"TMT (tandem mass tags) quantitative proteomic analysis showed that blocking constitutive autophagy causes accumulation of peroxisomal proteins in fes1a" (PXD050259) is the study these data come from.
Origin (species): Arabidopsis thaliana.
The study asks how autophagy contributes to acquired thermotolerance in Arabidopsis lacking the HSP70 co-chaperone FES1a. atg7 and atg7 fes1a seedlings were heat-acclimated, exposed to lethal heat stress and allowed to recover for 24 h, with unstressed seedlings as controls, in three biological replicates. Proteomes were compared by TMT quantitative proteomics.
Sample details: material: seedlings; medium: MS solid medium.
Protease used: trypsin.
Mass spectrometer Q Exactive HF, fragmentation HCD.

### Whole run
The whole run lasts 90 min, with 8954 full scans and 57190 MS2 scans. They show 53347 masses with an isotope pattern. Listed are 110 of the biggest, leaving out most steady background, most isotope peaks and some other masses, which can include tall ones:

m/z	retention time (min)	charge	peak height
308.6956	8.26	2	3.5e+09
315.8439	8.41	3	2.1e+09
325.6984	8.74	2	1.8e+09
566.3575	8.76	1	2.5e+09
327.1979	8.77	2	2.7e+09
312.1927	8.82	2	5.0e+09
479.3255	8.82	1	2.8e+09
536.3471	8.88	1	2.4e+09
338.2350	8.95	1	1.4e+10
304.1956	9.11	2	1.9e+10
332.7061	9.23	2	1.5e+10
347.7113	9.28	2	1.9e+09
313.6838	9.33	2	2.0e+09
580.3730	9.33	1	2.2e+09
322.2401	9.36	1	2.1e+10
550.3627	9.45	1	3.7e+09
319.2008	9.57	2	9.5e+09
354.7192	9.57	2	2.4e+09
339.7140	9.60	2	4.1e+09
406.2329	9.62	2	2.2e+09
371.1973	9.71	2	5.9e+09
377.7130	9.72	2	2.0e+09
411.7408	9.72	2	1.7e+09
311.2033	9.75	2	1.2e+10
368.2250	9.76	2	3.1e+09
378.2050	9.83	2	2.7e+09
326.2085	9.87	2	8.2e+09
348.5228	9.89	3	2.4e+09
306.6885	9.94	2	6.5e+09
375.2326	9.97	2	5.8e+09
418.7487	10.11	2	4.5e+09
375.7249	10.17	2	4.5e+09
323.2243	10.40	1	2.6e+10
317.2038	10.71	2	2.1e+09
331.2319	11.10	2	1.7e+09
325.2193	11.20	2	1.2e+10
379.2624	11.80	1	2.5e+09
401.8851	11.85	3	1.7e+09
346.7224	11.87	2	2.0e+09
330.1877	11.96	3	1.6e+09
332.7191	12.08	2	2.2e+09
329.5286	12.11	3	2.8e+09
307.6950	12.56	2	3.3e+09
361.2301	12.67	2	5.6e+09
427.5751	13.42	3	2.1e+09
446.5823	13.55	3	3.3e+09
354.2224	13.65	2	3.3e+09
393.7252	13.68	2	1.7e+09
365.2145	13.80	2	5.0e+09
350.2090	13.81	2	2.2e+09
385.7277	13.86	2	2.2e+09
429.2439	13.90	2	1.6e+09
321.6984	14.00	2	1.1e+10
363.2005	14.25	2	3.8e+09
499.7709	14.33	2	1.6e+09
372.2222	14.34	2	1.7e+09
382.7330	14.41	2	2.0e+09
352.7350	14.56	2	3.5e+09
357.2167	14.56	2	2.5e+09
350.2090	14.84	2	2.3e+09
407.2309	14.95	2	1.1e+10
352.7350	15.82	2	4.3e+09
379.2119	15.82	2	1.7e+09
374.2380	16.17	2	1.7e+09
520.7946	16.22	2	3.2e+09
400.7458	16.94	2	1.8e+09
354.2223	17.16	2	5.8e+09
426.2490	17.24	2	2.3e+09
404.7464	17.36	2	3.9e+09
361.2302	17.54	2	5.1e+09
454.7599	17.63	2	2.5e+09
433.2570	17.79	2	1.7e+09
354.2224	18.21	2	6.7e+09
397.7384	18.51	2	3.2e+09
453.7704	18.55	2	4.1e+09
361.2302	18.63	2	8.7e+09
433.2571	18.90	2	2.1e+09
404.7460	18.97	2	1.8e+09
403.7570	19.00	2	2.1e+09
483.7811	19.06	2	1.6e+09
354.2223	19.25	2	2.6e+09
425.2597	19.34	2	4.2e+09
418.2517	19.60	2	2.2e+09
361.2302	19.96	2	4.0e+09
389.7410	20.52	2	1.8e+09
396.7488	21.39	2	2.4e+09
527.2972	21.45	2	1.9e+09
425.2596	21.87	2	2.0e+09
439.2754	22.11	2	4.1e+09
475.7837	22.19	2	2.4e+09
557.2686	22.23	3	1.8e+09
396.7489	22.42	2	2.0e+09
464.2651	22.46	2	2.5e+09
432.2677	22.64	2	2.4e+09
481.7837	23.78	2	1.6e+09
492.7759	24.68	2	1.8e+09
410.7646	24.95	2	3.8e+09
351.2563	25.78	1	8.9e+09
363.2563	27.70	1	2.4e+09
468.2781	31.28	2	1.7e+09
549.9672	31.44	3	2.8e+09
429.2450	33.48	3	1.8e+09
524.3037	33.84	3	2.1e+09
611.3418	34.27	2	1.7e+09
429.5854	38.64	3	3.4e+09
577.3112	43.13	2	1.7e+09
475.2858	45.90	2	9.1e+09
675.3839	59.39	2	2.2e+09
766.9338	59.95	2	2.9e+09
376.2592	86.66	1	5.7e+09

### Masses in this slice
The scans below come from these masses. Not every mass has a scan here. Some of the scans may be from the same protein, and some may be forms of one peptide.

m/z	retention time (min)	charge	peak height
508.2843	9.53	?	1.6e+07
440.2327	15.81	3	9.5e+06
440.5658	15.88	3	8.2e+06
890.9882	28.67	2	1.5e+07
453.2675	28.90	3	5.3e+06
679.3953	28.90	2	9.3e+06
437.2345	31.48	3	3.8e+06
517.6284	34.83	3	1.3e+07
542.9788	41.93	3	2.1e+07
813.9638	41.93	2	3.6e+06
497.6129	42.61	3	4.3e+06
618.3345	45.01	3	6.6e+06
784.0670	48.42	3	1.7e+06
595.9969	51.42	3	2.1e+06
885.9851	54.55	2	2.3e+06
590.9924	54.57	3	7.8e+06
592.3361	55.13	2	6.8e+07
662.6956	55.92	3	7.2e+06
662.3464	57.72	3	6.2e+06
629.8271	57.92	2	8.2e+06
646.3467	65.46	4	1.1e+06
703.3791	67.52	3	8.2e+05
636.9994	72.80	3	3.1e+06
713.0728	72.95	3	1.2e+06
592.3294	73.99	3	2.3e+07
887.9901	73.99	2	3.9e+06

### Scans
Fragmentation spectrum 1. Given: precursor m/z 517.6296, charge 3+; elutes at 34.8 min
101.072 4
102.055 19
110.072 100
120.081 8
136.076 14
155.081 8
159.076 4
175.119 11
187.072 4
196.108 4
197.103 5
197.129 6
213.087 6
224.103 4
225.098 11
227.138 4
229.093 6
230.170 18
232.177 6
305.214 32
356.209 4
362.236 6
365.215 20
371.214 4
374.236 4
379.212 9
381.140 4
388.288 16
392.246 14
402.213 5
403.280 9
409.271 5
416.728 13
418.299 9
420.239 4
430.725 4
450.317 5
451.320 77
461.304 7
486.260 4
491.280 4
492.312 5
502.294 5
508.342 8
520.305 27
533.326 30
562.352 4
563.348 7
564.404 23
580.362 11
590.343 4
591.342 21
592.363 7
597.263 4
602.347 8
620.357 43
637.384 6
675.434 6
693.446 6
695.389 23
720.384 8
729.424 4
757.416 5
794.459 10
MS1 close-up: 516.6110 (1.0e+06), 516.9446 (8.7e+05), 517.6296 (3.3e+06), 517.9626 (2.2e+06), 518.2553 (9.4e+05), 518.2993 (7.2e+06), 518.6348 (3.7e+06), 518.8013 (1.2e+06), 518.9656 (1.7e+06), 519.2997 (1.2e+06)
Sequence: [TMTpro]-IDSHVDEK[TMTpro] - 99%
Identified fragments: immonium E (102.055), immonium H (110.072), internal-SH-CO (197.103), internal-SH (225.098), whole tag (305.214), b4 2+ (379.212), b1 (418.299), y1 (451.320), b6 2+ (486.260), b2 (533.326), y2-H2O (562.352), y2 (580.362), a3 (592.363), b3-H2O (602.347), b3 (620.357), y3 (695.389), a4 (729.424), b4 (757.416), y4 (794.459)

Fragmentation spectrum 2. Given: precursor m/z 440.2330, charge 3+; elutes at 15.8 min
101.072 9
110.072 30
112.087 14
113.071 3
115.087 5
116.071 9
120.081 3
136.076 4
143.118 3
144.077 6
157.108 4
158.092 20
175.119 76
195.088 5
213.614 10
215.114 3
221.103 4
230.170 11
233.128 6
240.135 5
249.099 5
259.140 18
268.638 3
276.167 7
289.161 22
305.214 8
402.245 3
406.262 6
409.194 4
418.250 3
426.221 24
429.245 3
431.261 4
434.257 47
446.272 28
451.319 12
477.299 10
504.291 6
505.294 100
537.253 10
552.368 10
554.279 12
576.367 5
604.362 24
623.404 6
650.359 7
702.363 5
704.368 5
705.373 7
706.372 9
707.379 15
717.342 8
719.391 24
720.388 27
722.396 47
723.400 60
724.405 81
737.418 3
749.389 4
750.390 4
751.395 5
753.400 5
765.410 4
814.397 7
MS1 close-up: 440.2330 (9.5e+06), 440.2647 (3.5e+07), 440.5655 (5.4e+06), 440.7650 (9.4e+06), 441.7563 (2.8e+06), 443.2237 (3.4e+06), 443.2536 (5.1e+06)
Sequence: [TMTpro]-EAPYQHGGR - 99%
Identified fragments: immonium Q (101.072), immonium H (110.072), immonium R-NH3 (112.087), immonium Y (136.076), y1-H2O (157.108), y1-NH3 (158.092), y1 (175.119), internal-HG (195.088), y4 2+ (213.614), y2-NH3 (215.114), y3 (289.161), whole tag (305.214), a1 (406.262), y4-NH3 (409.194), y4 (426.221), b1 (434.257), a2 (477.299), b2 (505.294), y5-NH3 (537.253), y5 (554.279), y6 (717.342), a4 (737.418), b4 (765.410), y7 (814.397)

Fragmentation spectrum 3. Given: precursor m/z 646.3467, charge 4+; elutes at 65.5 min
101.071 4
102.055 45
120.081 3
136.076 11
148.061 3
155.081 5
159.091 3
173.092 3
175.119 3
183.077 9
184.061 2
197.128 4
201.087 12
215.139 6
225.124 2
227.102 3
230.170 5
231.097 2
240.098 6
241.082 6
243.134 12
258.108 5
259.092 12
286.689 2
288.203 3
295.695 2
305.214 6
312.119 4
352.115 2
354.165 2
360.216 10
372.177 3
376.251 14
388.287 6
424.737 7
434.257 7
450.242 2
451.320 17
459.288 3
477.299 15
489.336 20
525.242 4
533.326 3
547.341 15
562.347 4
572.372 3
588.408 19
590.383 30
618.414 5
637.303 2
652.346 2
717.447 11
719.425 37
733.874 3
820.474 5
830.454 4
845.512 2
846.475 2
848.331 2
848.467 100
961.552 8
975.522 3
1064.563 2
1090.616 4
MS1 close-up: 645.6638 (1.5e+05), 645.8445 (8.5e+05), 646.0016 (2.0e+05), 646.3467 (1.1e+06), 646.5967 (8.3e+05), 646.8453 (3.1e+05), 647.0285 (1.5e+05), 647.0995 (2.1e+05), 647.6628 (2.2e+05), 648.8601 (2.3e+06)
Sequence: [TMTpro]-ALVEQEAAYNTLEEEHK[TMTpro] - 99%
Identified fragments: immonium Q (101.071), immonium E (102.055), immonium Y (136.076), whole tag (305.214), b1 (376.251), y1 (451.320), b2 (489.336), b3 (588.408), y8 2+ (652.346), b4 (717.447), y9 2+ (733.874), b5 (845.512), y4 (846.475), y5 (975.522)

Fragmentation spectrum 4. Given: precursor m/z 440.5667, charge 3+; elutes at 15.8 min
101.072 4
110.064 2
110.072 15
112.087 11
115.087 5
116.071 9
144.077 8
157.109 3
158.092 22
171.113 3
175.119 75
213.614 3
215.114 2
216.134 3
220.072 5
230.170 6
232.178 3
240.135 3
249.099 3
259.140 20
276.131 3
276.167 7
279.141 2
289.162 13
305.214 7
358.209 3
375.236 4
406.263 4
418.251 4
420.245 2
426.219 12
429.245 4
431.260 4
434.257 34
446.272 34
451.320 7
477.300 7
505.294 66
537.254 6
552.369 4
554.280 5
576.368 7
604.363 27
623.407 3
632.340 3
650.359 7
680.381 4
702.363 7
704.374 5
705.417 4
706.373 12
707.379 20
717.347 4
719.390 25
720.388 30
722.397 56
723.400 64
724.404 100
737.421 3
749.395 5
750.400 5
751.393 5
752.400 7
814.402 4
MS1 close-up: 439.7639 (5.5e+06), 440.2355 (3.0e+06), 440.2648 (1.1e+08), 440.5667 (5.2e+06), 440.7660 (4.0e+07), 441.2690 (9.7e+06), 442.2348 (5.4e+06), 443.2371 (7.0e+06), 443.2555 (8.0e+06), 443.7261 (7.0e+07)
Sequence: [TMTpro]-EAPYQHGGR as its M+1 isotope - 99%
Identified fragments: immonium Q (101.072), immonium H (110.072), immonium R-NH3 (112.087), y1-H2O (157.109), y1-NH3 (158.092), y1 (175.119), y4 2+ (213.614), y2-NH3 (215.114), y3 (289.162), whole tag (305.214), a1 (406.263), y4 (426.219), b1 (434.257), a2 (477.300), b2 (505.294), y5-NH3 (537.254), y5 (554.280), y6 (717.347), y7 (814.402)

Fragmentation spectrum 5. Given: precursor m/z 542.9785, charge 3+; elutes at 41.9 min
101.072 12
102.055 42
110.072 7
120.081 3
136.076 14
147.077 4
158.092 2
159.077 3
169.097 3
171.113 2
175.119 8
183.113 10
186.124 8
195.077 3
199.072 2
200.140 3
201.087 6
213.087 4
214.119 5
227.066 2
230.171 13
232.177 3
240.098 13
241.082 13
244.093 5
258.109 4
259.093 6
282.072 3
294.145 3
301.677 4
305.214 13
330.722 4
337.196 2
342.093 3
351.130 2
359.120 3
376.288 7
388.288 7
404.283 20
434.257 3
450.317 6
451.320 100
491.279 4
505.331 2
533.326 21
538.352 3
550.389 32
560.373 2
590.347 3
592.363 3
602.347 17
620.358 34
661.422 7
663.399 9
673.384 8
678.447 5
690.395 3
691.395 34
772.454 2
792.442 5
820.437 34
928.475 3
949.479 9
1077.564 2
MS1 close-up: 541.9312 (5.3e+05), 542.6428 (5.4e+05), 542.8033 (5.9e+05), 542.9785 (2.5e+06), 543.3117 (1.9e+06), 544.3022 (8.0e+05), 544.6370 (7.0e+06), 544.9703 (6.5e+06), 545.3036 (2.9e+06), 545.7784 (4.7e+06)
Sequence: [TMTpro]-VESAEEQVK[TMTpro] - 99%
Identified fragments: immonium Q (101.072), immonium E (102.055), internal-SA (159.077), internal-AE (201.087), internal-EQ-H2O (240.098), internal-EE-H2O (241.082), internal-EQ (258.109), internal-EE (259.093), whole tag (305.214), a1 (376.288), b1 (404.283), y1 (451.320), a2 (505.331), b2 (533.326), y2 (550.389), a3 (592.363), b3-H2O (602.347), b3 (620.358), y3-NH3 (661.422), a4 (663.399), b4-H2O (673.384), y3 (678.447), b4 (691.395), a5 (792.442), b5 (820.437), b6 (949.479)

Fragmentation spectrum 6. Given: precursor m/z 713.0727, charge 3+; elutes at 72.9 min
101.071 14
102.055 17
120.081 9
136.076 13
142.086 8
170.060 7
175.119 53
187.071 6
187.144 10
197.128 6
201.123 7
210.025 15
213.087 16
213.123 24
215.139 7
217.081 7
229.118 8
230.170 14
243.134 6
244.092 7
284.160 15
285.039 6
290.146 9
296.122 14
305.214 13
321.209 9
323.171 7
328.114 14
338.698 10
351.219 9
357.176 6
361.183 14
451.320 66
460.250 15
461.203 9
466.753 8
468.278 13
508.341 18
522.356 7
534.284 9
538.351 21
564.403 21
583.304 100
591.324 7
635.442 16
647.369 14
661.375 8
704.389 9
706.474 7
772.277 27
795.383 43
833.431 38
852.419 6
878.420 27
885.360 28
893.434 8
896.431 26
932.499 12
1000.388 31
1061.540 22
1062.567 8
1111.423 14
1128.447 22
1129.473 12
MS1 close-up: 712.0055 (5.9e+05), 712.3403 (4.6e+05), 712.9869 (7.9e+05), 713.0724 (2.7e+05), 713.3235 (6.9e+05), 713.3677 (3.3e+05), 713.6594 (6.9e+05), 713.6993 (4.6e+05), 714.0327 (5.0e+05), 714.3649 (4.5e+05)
Sequence: [TMTpro]-NDLGEVELEQAAIK[TMTpro] - 99%
Identified fragments: immonium Q (101.071), immonium E (102.055), whole tag (305.214), y1 (451.320), b2 (534.284), y2 (564.403), y3 (635.442), b3 (647.369), b4 (704.389), y4 (706.474), b5 (833.431), b6 (932.499), b7 (1061.540)

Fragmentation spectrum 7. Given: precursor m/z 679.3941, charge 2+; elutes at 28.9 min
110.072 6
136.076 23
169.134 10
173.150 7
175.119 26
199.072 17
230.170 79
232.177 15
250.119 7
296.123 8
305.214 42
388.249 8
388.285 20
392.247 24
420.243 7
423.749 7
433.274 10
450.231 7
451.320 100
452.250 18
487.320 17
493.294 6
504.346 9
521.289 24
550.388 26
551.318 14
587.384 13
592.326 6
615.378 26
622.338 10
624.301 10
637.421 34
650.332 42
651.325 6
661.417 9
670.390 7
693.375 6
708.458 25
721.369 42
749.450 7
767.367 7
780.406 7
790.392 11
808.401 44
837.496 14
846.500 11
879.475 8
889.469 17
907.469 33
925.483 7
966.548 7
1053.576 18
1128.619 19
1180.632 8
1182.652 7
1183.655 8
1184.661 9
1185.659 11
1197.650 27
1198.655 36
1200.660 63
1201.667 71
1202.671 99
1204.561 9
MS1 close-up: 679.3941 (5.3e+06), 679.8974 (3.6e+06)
Sequence: [TMTpro]-SEEASVK[TMTpro] - 99%
Identified fragments: whole tag (305.214), b1 (392.247), y1 (451.320), a2 (493.294), b2 (521.289), y2 (550.388), a3 (622.338), y3 (637.421), b3 (650.332), p-H2O 2+ (670.390), a4 (693.375), y4 (708.458), b4 (721.369), a5 (780.406), b5-H2O (790.392), b5 (808.401), y5 (837.496), a6 (879.475), b6 (907.469), y6 (966.548)

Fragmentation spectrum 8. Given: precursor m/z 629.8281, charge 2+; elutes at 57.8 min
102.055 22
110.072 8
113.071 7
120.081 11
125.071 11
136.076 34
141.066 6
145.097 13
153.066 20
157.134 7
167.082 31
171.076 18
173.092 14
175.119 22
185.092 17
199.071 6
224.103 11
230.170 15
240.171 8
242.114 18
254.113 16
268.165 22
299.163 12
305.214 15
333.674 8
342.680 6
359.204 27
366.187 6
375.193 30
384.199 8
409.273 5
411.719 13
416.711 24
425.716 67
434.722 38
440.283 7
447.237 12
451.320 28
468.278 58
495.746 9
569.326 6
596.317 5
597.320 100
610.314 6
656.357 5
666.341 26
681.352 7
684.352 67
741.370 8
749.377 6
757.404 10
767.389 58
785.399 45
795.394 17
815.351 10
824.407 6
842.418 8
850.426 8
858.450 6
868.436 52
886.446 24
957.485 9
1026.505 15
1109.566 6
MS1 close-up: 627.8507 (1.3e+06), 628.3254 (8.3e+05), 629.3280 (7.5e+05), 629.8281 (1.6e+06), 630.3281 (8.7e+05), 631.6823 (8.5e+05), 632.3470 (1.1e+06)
Sequence: no confident match

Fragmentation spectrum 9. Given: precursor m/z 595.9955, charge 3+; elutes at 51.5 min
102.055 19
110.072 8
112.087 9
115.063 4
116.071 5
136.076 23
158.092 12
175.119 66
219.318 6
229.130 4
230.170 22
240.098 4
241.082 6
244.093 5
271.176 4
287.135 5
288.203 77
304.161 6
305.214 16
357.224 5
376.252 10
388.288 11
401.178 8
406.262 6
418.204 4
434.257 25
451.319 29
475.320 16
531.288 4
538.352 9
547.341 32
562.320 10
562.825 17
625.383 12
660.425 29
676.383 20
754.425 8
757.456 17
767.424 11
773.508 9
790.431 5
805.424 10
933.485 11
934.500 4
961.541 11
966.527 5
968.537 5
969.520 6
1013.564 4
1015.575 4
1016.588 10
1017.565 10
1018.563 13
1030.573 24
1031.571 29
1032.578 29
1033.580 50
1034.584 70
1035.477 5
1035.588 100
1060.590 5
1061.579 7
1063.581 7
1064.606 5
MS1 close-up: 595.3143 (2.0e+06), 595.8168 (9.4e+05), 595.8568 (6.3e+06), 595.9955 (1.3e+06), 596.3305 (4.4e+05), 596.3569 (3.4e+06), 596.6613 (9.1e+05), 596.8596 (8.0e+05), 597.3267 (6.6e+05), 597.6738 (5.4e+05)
Sequence: [TMTpro]-ELEEQVESSK[TMTpro] - 99%
Identified fragments: immonium E (102.055), whole tag (305.214), a1 (406.262), b1 (434.257), y1 (451.319), y2 (538.352), b2 (547.341), y3 (625.383), b3 (676.383), y4 (754.425), b4 (805.424), b5 (933.485)

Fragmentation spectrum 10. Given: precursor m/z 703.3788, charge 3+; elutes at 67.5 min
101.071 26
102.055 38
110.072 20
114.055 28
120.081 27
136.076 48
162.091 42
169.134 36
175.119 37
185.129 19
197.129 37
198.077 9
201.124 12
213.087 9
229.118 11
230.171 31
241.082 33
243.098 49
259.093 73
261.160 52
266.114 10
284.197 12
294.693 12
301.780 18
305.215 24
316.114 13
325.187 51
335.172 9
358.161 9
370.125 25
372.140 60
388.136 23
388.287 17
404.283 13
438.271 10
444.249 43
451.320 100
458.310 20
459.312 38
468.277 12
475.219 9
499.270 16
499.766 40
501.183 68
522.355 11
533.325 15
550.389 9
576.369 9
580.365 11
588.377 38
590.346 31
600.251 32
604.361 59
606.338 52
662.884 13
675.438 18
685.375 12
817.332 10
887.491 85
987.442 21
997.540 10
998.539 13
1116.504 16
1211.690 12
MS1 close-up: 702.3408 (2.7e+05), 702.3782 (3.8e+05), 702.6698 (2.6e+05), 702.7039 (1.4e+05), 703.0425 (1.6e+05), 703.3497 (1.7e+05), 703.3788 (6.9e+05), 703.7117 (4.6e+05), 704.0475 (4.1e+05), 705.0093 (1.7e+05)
Sequence: [Acetyl]-AEEEVIAIPVQPSDHK[TMTpro] - 99%
Identified fragments: immonium Q (101.071), immonium E (102.055), immonium H (110.072), b1 (114.055), b2 (243.098), internal-VIA (284.197), y2 2+ (294.693), whole tag (305.215), internal-PVQ (325.187), internal-EEV (358.161), internal-EEE-H2O (370.125), b3 (372.140), internal-EEE (388.136), internal-IPVQ (438.271), y5 2+ (444.249), y1 (451.320), y6-H2O 2+ (499.270), y6-NH3 2+ (499.766), b4 (501.183), y2 (588.377), b5 (600.251), y8 2+ (606.338), y9 2+ (662.884), y5 (887.491), y6-H2O (997.540)

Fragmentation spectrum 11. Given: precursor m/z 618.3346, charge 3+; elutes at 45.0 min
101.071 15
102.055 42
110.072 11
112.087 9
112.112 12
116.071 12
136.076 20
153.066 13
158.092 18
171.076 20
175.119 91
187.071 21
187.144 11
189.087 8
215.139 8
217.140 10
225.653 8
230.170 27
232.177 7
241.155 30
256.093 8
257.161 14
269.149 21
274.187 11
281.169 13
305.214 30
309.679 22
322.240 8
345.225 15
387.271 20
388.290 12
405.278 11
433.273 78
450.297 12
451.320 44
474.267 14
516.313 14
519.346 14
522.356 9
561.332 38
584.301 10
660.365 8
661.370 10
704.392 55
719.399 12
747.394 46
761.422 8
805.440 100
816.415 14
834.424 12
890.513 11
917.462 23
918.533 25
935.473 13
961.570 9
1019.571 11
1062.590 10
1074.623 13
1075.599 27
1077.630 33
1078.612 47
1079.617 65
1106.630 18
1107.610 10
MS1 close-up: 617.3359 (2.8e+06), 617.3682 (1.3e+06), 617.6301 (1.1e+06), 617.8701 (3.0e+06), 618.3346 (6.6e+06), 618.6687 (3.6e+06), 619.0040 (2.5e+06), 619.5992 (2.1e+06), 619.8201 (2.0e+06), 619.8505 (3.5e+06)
Sequence: [TMTpro]-QQGESTLTSTEIVR - 99%
Identified fragments: immonium Q (101.071), immonium E (102.055), immonium R-NH3 (112.087), y1-NH3 (158.092), internal-ST-H2O (171.076), y1 (175.119), internal-GE (187.071), internal-TL-CO (187.144), internal-ST (189.087), internal-TL (215.139), y2-NH3 (257.161), y2 (274.187), whole tag (305.214), y3 (387.271), a1 (405.278), b1 (433.273), y4 (516.313), b2 (561.332), y6 (704.392), a4 (719.399), b4 (747.394), y7 (805.440), b5-H2O (816.415), b5 (834.424), b6-H2O (917.462), b6 (935.473), y9 (1019.571)

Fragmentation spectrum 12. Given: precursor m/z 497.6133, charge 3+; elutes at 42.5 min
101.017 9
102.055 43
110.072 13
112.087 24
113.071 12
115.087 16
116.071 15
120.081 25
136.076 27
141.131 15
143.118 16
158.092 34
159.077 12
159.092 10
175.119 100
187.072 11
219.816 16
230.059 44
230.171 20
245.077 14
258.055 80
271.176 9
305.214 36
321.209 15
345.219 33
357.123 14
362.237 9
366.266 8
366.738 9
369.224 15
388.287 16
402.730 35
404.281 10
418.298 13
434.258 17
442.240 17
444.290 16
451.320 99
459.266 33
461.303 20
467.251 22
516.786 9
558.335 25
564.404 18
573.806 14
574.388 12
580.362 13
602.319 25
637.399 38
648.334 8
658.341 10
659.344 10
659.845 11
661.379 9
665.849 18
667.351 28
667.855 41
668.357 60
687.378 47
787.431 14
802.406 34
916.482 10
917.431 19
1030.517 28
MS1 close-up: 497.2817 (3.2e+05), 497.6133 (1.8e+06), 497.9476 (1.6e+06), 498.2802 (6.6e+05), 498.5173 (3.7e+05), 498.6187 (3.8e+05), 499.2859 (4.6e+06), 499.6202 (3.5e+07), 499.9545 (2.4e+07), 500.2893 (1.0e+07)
Sequence: [TMTpro]-RLDDEVNGLR - 99%
Identified fragments: immonium E (102.055), immonium R-NH3 (112.087), y1-NH3 (158.092), y1 (175.119), y2-NH3 (271.176), whole tag (305.214), b4 2+ (402.730), y4-NH3 (442.240), y4 (459.266), b5 2+ (467.251), b6 2+ (516.786), y5 (558.335), b7 2+ (573.806), b8 2+ (602.319), y6 (687.378), b4-NH3 (787.431), y7 (802.406), y8 (917.431), y9 (1030.517)

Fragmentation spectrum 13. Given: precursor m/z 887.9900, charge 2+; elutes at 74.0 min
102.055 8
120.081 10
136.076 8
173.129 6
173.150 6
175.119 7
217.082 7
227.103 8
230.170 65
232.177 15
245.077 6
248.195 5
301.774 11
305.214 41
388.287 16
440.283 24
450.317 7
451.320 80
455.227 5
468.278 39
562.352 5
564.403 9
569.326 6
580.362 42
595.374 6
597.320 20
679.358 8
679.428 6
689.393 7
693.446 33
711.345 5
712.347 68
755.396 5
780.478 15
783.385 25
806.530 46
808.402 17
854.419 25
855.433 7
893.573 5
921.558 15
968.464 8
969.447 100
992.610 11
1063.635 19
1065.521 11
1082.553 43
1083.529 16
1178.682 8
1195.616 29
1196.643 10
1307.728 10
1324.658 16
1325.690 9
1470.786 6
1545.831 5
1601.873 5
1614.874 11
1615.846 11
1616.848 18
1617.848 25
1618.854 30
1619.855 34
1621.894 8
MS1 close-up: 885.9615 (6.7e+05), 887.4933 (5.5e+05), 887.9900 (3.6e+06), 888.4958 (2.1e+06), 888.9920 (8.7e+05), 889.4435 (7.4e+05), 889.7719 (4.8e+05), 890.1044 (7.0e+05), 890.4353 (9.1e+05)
Sequence: [TMTpro]-YEDAADLLEK[TMTpro] - 99%
Identified fragments: immonium E (102.055), immonium Y (136.076), internal-ED-CO (217.082), internal-ED (245.077), whole tag (305.214), a1 (440.283), y1 (451.320), b1 (468.278), y2-H2O (562.352), a2 (569.326), y2 (580.362), b2 (597.320), y3 (693.446), b3 (712.347), b4 (783.385), y4 (806.530), b5 (854.419), y5 (921.558), b6 (969.447), y7 (1063.635), b8 (1195.616), b9 (1324.658)

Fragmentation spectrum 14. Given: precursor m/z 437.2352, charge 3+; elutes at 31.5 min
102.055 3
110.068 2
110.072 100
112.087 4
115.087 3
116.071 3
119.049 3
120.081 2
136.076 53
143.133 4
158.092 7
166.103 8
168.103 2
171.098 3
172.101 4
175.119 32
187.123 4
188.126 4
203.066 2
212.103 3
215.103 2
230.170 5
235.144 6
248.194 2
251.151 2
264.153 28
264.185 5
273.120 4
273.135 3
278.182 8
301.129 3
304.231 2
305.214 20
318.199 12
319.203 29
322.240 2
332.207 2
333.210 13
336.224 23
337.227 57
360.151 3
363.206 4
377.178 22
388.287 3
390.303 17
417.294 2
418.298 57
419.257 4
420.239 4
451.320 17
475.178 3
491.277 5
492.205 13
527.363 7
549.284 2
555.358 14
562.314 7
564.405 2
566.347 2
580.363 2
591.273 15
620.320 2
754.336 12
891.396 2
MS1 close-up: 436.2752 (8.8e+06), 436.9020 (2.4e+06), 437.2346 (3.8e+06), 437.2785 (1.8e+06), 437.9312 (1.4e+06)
Sequence: [TMTpro]-LHYVDSDR as its M+1 isotope - 99%
Identified fragments: immonium H (110.072), immonium R-NH3 (112.087), immonium Y (136.076), y1-NH3 (158.092), y1 (175.119), internal-DS (203.066), internal-VD (215.103), y2-NH3 (273.120), internal-HY-CO (273.135), b2 2+ (278.182), internal-HY (301.129), whole tag (305.214), y3-NH3 (360.151), y3 (377.178), a1 (390.303), b1 (418.298), y4-NH3 (475.178), y4 (492.205), a2 (527.363), b2 (555.358), y5 (591.273), y6 (754.336), y7 (891.396)

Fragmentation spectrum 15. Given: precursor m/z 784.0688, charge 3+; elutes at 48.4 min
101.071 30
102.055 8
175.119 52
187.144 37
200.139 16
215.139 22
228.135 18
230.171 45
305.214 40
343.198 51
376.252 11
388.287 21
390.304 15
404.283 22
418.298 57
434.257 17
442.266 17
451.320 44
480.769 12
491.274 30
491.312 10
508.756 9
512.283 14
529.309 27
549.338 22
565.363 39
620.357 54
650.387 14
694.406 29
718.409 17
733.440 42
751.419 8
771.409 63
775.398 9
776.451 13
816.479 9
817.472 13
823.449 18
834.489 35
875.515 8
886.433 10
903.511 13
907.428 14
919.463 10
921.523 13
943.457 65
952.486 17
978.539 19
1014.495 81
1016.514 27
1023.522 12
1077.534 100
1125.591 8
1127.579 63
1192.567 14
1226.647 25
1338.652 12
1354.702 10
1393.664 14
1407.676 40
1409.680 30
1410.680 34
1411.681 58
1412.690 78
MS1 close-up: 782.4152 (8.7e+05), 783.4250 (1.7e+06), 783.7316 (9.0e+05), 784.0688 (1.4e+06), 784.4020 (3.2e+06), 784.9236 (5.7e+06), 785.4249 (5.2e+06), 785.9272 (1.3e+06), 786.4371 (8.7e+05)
Sequence: [TMTpro]-VSELTSGM[Oxidation]NSAEEENK[TMTpro] as its M+1 isotope - 95%
Identified fragments: immonium E (102.055), whole tag (305.214), b1 (404.283), y1 (451.320), b2 (491.312), y2 (565.363), b3 (620.357), y3 (694.406), b4 (733.440), b5-H2O (816.479), y4 (823.449), b5 (834.489), b6-H2O (903.511), b6 (921.523), y5 (952.486), b7 (978.539), y6 (1023.522)

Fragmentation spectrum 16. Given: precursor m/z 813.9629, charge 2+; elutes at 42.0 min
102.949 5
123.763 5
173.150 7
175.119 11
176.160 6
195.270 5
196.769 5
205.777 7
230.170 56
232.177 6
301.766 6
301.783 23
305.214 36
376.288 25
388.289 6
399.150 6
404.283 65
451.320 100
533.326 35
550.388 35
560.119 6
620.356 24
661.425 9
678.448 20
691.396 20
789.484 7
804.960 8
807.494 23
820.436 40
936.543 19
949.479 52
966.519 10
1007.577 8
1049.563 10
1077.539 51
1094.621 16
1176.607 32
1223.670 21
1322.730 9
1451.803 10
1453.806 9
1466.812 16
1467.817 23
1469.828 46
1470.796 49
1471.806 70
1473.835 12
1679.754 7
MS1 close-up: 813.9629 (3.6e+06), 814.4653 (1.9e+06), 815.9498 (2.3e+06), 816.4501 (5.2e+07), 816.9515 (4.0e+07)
Same neutral mass as scan 5, in a different charge state and at about the same time. Recurring here: that scan's b2, b3, b4, b5, b6, y1, y2 and y3.
Sequence: [TMTpro]-VESAEEQVK[TMTpro] - 99%
Identified fragments: whole tag (305.214), a1 (376.288), b1 (404.283), y1 (451.320), b2 (533.326), y2 (550.388), b3 (620.356), y3-NH3 (661.425), y3 (678.448), b4 (691.396), y4-H2O (789.484), p-H2O 2+ (804.960), y4 (807.494), b5 (820.436), b6 (949.479), y6 (1007.577), b7 (1077.539), b8 (1176.607)

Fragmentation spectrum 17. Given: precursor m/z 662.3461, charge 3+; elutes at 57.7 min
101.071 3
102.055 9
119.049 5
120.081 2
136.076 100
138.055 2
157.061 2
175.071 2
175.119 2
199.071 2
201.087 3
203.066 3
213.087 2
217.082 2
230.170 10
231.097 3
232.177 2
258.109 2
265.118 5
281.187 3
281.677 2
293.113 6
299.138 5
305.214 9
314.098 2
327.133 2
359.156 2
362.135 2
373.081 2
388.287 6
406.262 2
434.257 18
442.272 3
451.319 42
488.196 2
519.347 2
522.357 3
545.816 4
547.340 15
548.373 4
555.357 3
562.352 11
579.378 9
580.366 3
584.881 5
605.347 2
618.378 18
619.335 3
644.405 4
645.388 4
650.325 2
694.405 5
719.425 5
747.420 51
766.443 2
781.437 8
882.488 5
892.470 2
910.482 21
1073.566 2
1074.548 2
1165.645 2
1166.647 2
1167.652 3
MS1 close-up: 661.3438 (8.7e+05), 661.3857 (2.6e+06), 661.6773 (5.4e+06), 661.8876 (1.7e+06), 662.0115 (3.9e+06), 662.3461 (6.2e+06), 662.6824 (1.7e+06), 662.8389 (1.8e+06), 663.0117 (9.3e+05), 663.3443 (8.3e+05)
Sequence: [TMTpro]-EIAEYYESDQK[TMTpro] as its M+2 isotope - 99%
Identified fragments: immonium Q (101.071), immonium E (102.055), immonium Y (136.076), internal-SD-CO (175.071), internal-ES-H2O (199.071), internal-AE (201.087), internal-SD (203.066), internal-ES (217.082), internal-EY-CO (265.118), y2-NH3 2+ (281.677), internal-EY (293.113), internal-YY-CO (299.138), whole tag (305.214), internal-YY (327.133), a1 (406.262), b1 (434.257), y1 (451.319), a2 (519.347), b2 (547.340), y2-NH3 (562.352), y2 (579.378), b3 (618.378), y3 (694.405), a4 (719.425), b4 (747.420), y4 (781.437), a5 (882.488), b5-H2O (892.470), b5 (910.482)

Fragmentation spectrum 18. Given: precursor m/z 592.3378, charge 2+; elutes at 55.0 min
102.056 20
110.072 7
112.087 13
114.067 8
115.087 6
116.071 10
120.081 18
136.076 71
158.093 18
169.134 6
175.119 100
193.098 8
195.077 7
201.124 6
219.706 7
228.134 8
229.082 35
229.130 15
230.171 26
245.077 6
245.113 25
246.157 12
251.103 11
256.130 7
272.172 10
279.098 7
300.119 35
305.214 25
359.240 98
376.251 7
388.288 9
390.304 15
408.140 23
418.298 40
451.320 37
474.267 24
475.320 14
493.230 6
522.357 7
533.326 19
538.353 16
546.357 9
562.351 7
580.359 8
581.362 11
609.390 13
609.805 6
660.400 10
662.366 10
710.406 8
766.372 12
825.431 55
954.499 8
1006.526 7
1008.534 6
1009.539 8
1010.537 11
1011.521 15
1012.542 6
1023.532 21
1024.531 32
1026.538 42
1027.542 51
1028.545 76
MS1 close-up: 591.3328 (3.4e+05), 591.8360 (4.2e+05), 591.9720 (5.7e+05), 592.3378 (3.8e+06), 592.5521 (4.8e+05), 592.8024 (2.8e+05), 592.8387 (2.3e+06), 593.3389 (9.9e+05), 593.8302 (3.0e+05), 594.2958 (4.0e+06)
Sequence: [TMTpro]-IYEDIAR - 99%
Identified fragments: immonium E (102.056), immonium R-NH3 (112.087), immonium Y (136.076), y1-NH3 (158.093), y1 (175.119), y2-NH3 (229.130), y2 (246.157), whole tag (305.214), y3 (359.240), a1 (390.304), internal-YED (408.140), b1 (418.298), y4 (474.267), b2 (581.362), b3 (710.406), y6 (766.372), b4 (825.431)

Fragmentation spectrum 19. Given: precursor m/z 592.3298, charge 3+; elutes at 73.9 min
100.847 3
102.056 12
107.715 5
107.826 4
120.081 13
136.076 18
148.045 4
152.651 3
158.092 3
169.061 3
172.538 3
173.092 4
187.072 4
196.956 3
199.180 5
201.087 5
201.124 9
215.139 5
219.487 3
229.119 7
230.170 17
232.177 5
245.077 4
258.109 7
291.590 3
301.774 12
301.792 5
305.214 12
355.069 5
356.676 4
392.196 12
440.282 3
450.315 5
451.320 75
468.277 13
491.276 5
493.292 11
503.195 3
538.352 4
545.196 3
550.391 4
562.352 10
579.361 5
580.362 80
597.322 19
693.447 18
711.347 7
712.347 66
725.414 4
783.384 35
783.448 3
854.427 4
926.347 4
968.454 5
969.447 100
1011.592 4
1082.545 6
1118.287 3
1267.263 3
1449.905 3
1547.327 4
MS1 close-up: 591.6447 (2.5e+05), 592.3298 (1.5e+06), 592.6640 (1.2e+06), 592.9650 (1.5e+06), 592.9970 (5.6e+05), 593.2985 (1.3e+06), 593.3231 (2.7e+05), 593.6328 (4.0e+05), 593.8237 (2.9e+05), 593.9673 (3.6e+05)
Same neutral mass as scan 13, at another charge and at about the same time. Shared peaks include that scan's b2, b3, b4, b5, b6, y1, y2 and y3.
Sequence: [TMTpro]-YEDAADLLEK[TMTpro] - 99%
Identified fragments: immonium E (102.056), immonium Y (136.076), internal-DA (187.072), internal-DL-CO (201.124), internal-DL (229.119), internal-ED (245.077), internal-DAA (258.109), whole tag (305.214), a1 (440.282), y1 (451.320), b1 (468.277), y2-H2O (562.352), y2 (580.362), b2 (597.322), y3 (693.447), b3 (712.347), b4 (783.384), b5 (854.427), b6 (969.447)

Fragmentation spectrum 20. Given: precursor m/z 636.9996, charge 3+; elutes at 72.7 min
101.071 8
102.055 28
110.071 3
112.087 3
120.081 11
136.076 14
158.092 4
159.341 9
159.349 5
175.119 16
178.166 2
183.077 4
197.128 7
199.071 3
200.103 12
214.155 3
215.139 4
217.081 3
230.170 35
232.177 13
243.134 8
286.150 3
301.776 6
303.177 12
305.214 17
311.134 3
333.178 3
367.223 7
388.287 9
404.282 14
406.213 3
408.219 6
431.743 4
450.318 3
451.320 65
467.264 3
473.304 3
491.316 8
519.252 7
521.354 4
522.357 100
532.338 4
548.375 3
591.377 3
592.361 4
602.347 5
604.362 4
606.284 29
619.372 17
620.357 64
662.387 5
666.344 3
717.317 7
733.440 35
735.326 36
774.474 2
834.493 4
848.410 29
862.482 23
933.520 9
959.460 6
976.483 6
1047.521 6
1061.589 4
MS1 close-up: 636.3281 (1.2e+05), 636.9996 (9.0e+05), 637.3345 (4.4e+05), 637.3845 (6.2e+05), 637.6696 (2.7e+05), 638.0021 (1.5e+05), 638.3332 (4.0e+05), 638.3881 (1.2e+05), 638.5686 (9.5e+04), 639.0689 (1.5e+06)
Sequence: [TMTpro]-VSELEAQLESSEQR - 99%
Identified fragments: immonium Q (101.071), immonium E (102.055), immonium R-NH3 (112.087), y1-NH3 (158.092), y1 (175.119), internal-SE-H2O (199.071), internal-AQ (200.103), internal-EL-CO (215.139), internal-SE (217.081), internal-EL (243.134), y2-NH3 (286.150), y2 (303.177), whole tag (305.214), b1 (404.282), b2-H2O (473.304), b2 (491.316), y4 (519.252), a3 (592.361), b3-H2O (602.347), y5 (606.284), b3 (620.357), y6-H2O (717.317), b4 (733.440), y6 (735.326), a5 (834.493), y7 (848.410), b5 (862.482), b6 (933.520)

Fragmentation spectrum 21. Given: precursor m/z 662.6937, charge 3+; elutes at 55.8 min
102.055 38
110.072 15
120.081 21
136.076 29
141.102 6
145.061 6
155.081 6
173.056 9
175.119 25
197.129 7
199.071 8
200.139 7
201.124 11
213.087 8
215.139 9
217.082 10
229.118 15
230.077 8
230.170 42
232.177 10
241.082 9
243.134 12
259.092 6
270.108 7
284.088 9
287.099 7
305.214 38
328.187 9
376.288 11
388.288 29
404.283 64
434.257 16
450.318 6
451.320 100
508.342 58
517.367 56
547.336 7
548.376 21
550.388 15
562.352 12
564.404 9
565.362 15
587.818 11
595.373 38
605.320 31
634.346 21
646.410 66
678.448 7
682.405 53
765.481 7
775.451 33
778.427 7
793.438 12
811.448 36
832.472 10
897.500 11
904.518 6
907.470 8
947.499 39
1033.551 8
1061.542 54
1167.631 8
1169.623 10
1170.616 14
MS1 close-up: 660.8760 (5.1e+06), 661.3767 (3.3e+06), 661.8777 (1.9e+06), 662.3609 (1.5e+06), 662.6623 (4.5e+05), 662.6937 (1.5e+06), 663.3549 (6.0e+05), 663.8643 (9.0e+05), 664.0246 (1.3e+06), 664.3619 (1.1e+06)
Sequence: [TMTpro]-VLEEGDNIESSGK[TMTpro] as its M+1 isotope - 99%
Identified fragments: immonium E (102.055), internal-SG (145.061), internal-GD (173.056), internal-ES-H2O (199.071), internal-LE-CO (215.139), internal-ES (217.082), internal-DN (230.077), internal-EE-H2O (241.082), internal-LE (243.134), internal-EE (259.092), internal-GDN (287.099), whole tag (305.214), a1 (376.288), b1 (404.283), y1 (451.320), y2 (508.342), b2 (517.367), y3 (595.373), b3 (646.410), y4 (682.405), b4 (775.451), y5-H2O (793.438), y5 (811.448), b5 (832.472), b6 (947.499), a7 (1033.551), b7 (1061.542)

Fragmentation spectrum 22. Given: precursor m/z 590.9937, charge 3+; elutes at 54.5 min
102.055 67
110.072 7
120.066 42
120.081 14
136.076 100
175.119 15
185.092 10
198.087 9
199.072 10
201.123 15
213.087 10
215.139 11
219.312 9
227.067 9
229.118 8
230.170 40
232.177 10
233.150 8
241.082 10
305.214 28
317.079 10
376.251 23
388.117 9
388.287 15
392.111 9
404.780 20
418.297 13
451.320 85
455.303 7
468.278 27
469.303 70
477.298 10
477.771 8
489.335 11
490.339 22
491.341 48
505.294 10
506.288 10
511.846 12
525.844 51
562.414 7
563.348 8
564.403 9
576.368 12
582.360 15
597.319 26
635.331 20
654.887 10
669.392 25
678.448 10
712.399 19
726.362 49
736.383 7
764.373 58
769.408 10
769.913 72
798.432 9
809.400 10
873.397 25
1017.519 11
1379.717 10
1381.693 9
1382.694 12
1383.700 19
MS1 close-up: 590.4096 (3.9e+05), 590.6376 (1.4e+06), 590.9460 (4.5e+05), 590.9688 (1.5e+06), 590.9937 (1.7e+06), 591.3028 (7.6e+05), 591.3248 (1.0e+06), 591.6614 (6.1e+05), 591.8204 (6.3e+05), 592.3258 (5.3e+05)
Sequence: [TMTpro]-AK[TMTpro]ELEEDDLT - 99%
Identified fragments: y1-H2O (102.055), y1 (120.066), y2-H2O (215.139), y2 (233.150), whole tag (305.214), b1 (376.251), b2 2+ (404.780), b3 2+ (469.303), b4 2+ (525.844), b6 2+ (654.887), b7 2+ (712.399), b8 2+ (769.913)

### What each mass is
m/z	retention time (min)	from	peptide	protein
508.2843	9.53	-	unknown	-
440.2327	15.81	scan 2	[TMTpro]-EAPYQHGGR	Uncharacterized protein (A0A178V8C7)
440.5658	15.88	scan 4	[TMTpro]-EAPYQHGGR as its M+1 isotope	Uncharacterized protein (A0A178V8C7)
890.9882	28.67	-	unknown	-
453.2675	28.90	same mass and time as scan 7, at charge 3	[TMTpro]-SEEASVK[TMTpro]	CIP1
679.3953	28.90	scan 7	[TMTpro]-SEEASVK[TMTpro]	CIP1
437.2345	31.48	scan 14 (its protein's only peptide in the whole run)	[TMTpro]-LHYVDSDR as its M+1 isotope	Alkaline-phosphatase-like family protein (Q9SU83) (rests on one peptide)
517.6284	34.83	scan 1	[TMTpro]-IDSHVDEK[TMTpro]	Uncharacterized protein (A0A178V8C7)
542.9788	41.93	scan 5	[TMTpro]-VESAEEQVK[TMTpro]	CIP1
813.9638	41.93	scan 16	[TMTpro]-VESAEEQVK[TMTpro]	CIP1
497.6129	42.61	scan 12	[TMTpro]-RLDDEVNGLR	CIP1
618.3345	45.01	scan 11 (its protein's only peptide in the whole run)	[TMTpro]-QQGESTLTSTEIVR	AN (rests on one peptide)
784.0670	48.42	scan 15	[TMTpro]-VSELTSGM[Oxidation]NSAEEENK[TMTpro] as its M+1 isotope	CIP1
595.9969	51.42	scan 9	[TMTpro]-ELEEQVESSK[TMTpro]	CIP1
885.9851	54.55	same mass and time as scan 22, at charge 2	[TMTpro]-AK[TMTpro]ELEEDDLT	ASNAP2
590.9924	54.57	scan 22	[TMTpro]-AK[TMTpro]ELEEDDLT	ASNAP2
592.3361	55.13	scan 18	[TMTpro]-IYEDIAR	ASNAP2
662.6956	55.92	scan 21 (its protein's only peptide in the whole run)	[TMTpro]-VLEEGDNIESSGK[TMTpro] as its M+1 isotope	IQD28 (rests on one peptide)
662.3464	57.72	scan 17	[TMTpro]-EIAEYYESDQK[TMTpro] as its M+2 isotope	ASNAP2
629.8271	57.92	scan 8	unknown	-
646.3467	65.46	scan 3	[TMTpro]-ALVEQEAAYNTLEEEHK[TMTpro]	CIP1
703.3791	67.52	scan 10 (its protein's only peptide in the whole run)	[Acetyl]-AEEEVIAIPVQPSDHK[TMTpro]	hypothetical protein (A0A7G2DXR5) (rests on one peptide)
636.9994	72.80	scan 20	[TMTpro]-VSELEAQLESSEQR	CIP1
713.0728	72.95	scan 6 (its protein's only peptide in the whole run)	[TMTpro]-NDLGEVELEQAAIK[TMTpro]	IQD28 (rests on one peptide)
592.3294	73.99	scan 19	[TMTpro]-YEDAADLLEK[TMTpro]	ASNAP2 (or a close relative)
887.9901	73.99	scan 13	[TMTpro]-YEDAADLLEK[TMTpro]	ASNAP2 (or a close relative)

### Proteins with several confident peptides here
- Scans 1, 2 and 4: 2 peptides of Uncharacterized protein (AXX17_At3g44550, A0A178V8C7). These scans cover residues 413-421 and 1596-1603 of its 2221 residues.
- Scans 3, 5, 7, 9, 12, 15, 16 and 20: 7 peptides of COP1-interactive protein 1 (CIP1, F4JZY1). These scans cover residues 275-290, 527-536, 613-626, 863-871, 1141-1147, 1150-1159 and 1308-1324 of its 1586 residues.
- Scans 6 and 21: 2 peptides of Protein IQ-DOMAIN 28 (IQD28, Q8GZ87). These scans cover residues 86-99 and 445-457 of its 664 residues.
- Scans 13, 17, 18, 19 and 22: 4 peptides of Alpha-soluble NSF attachment protein 2 (ASNAP2, Q9SPE6). These scans cover residues 29-38, 117-127, 174-180 and 280-289 of its 289 residues. 1 of the peptides could also come from a close relative.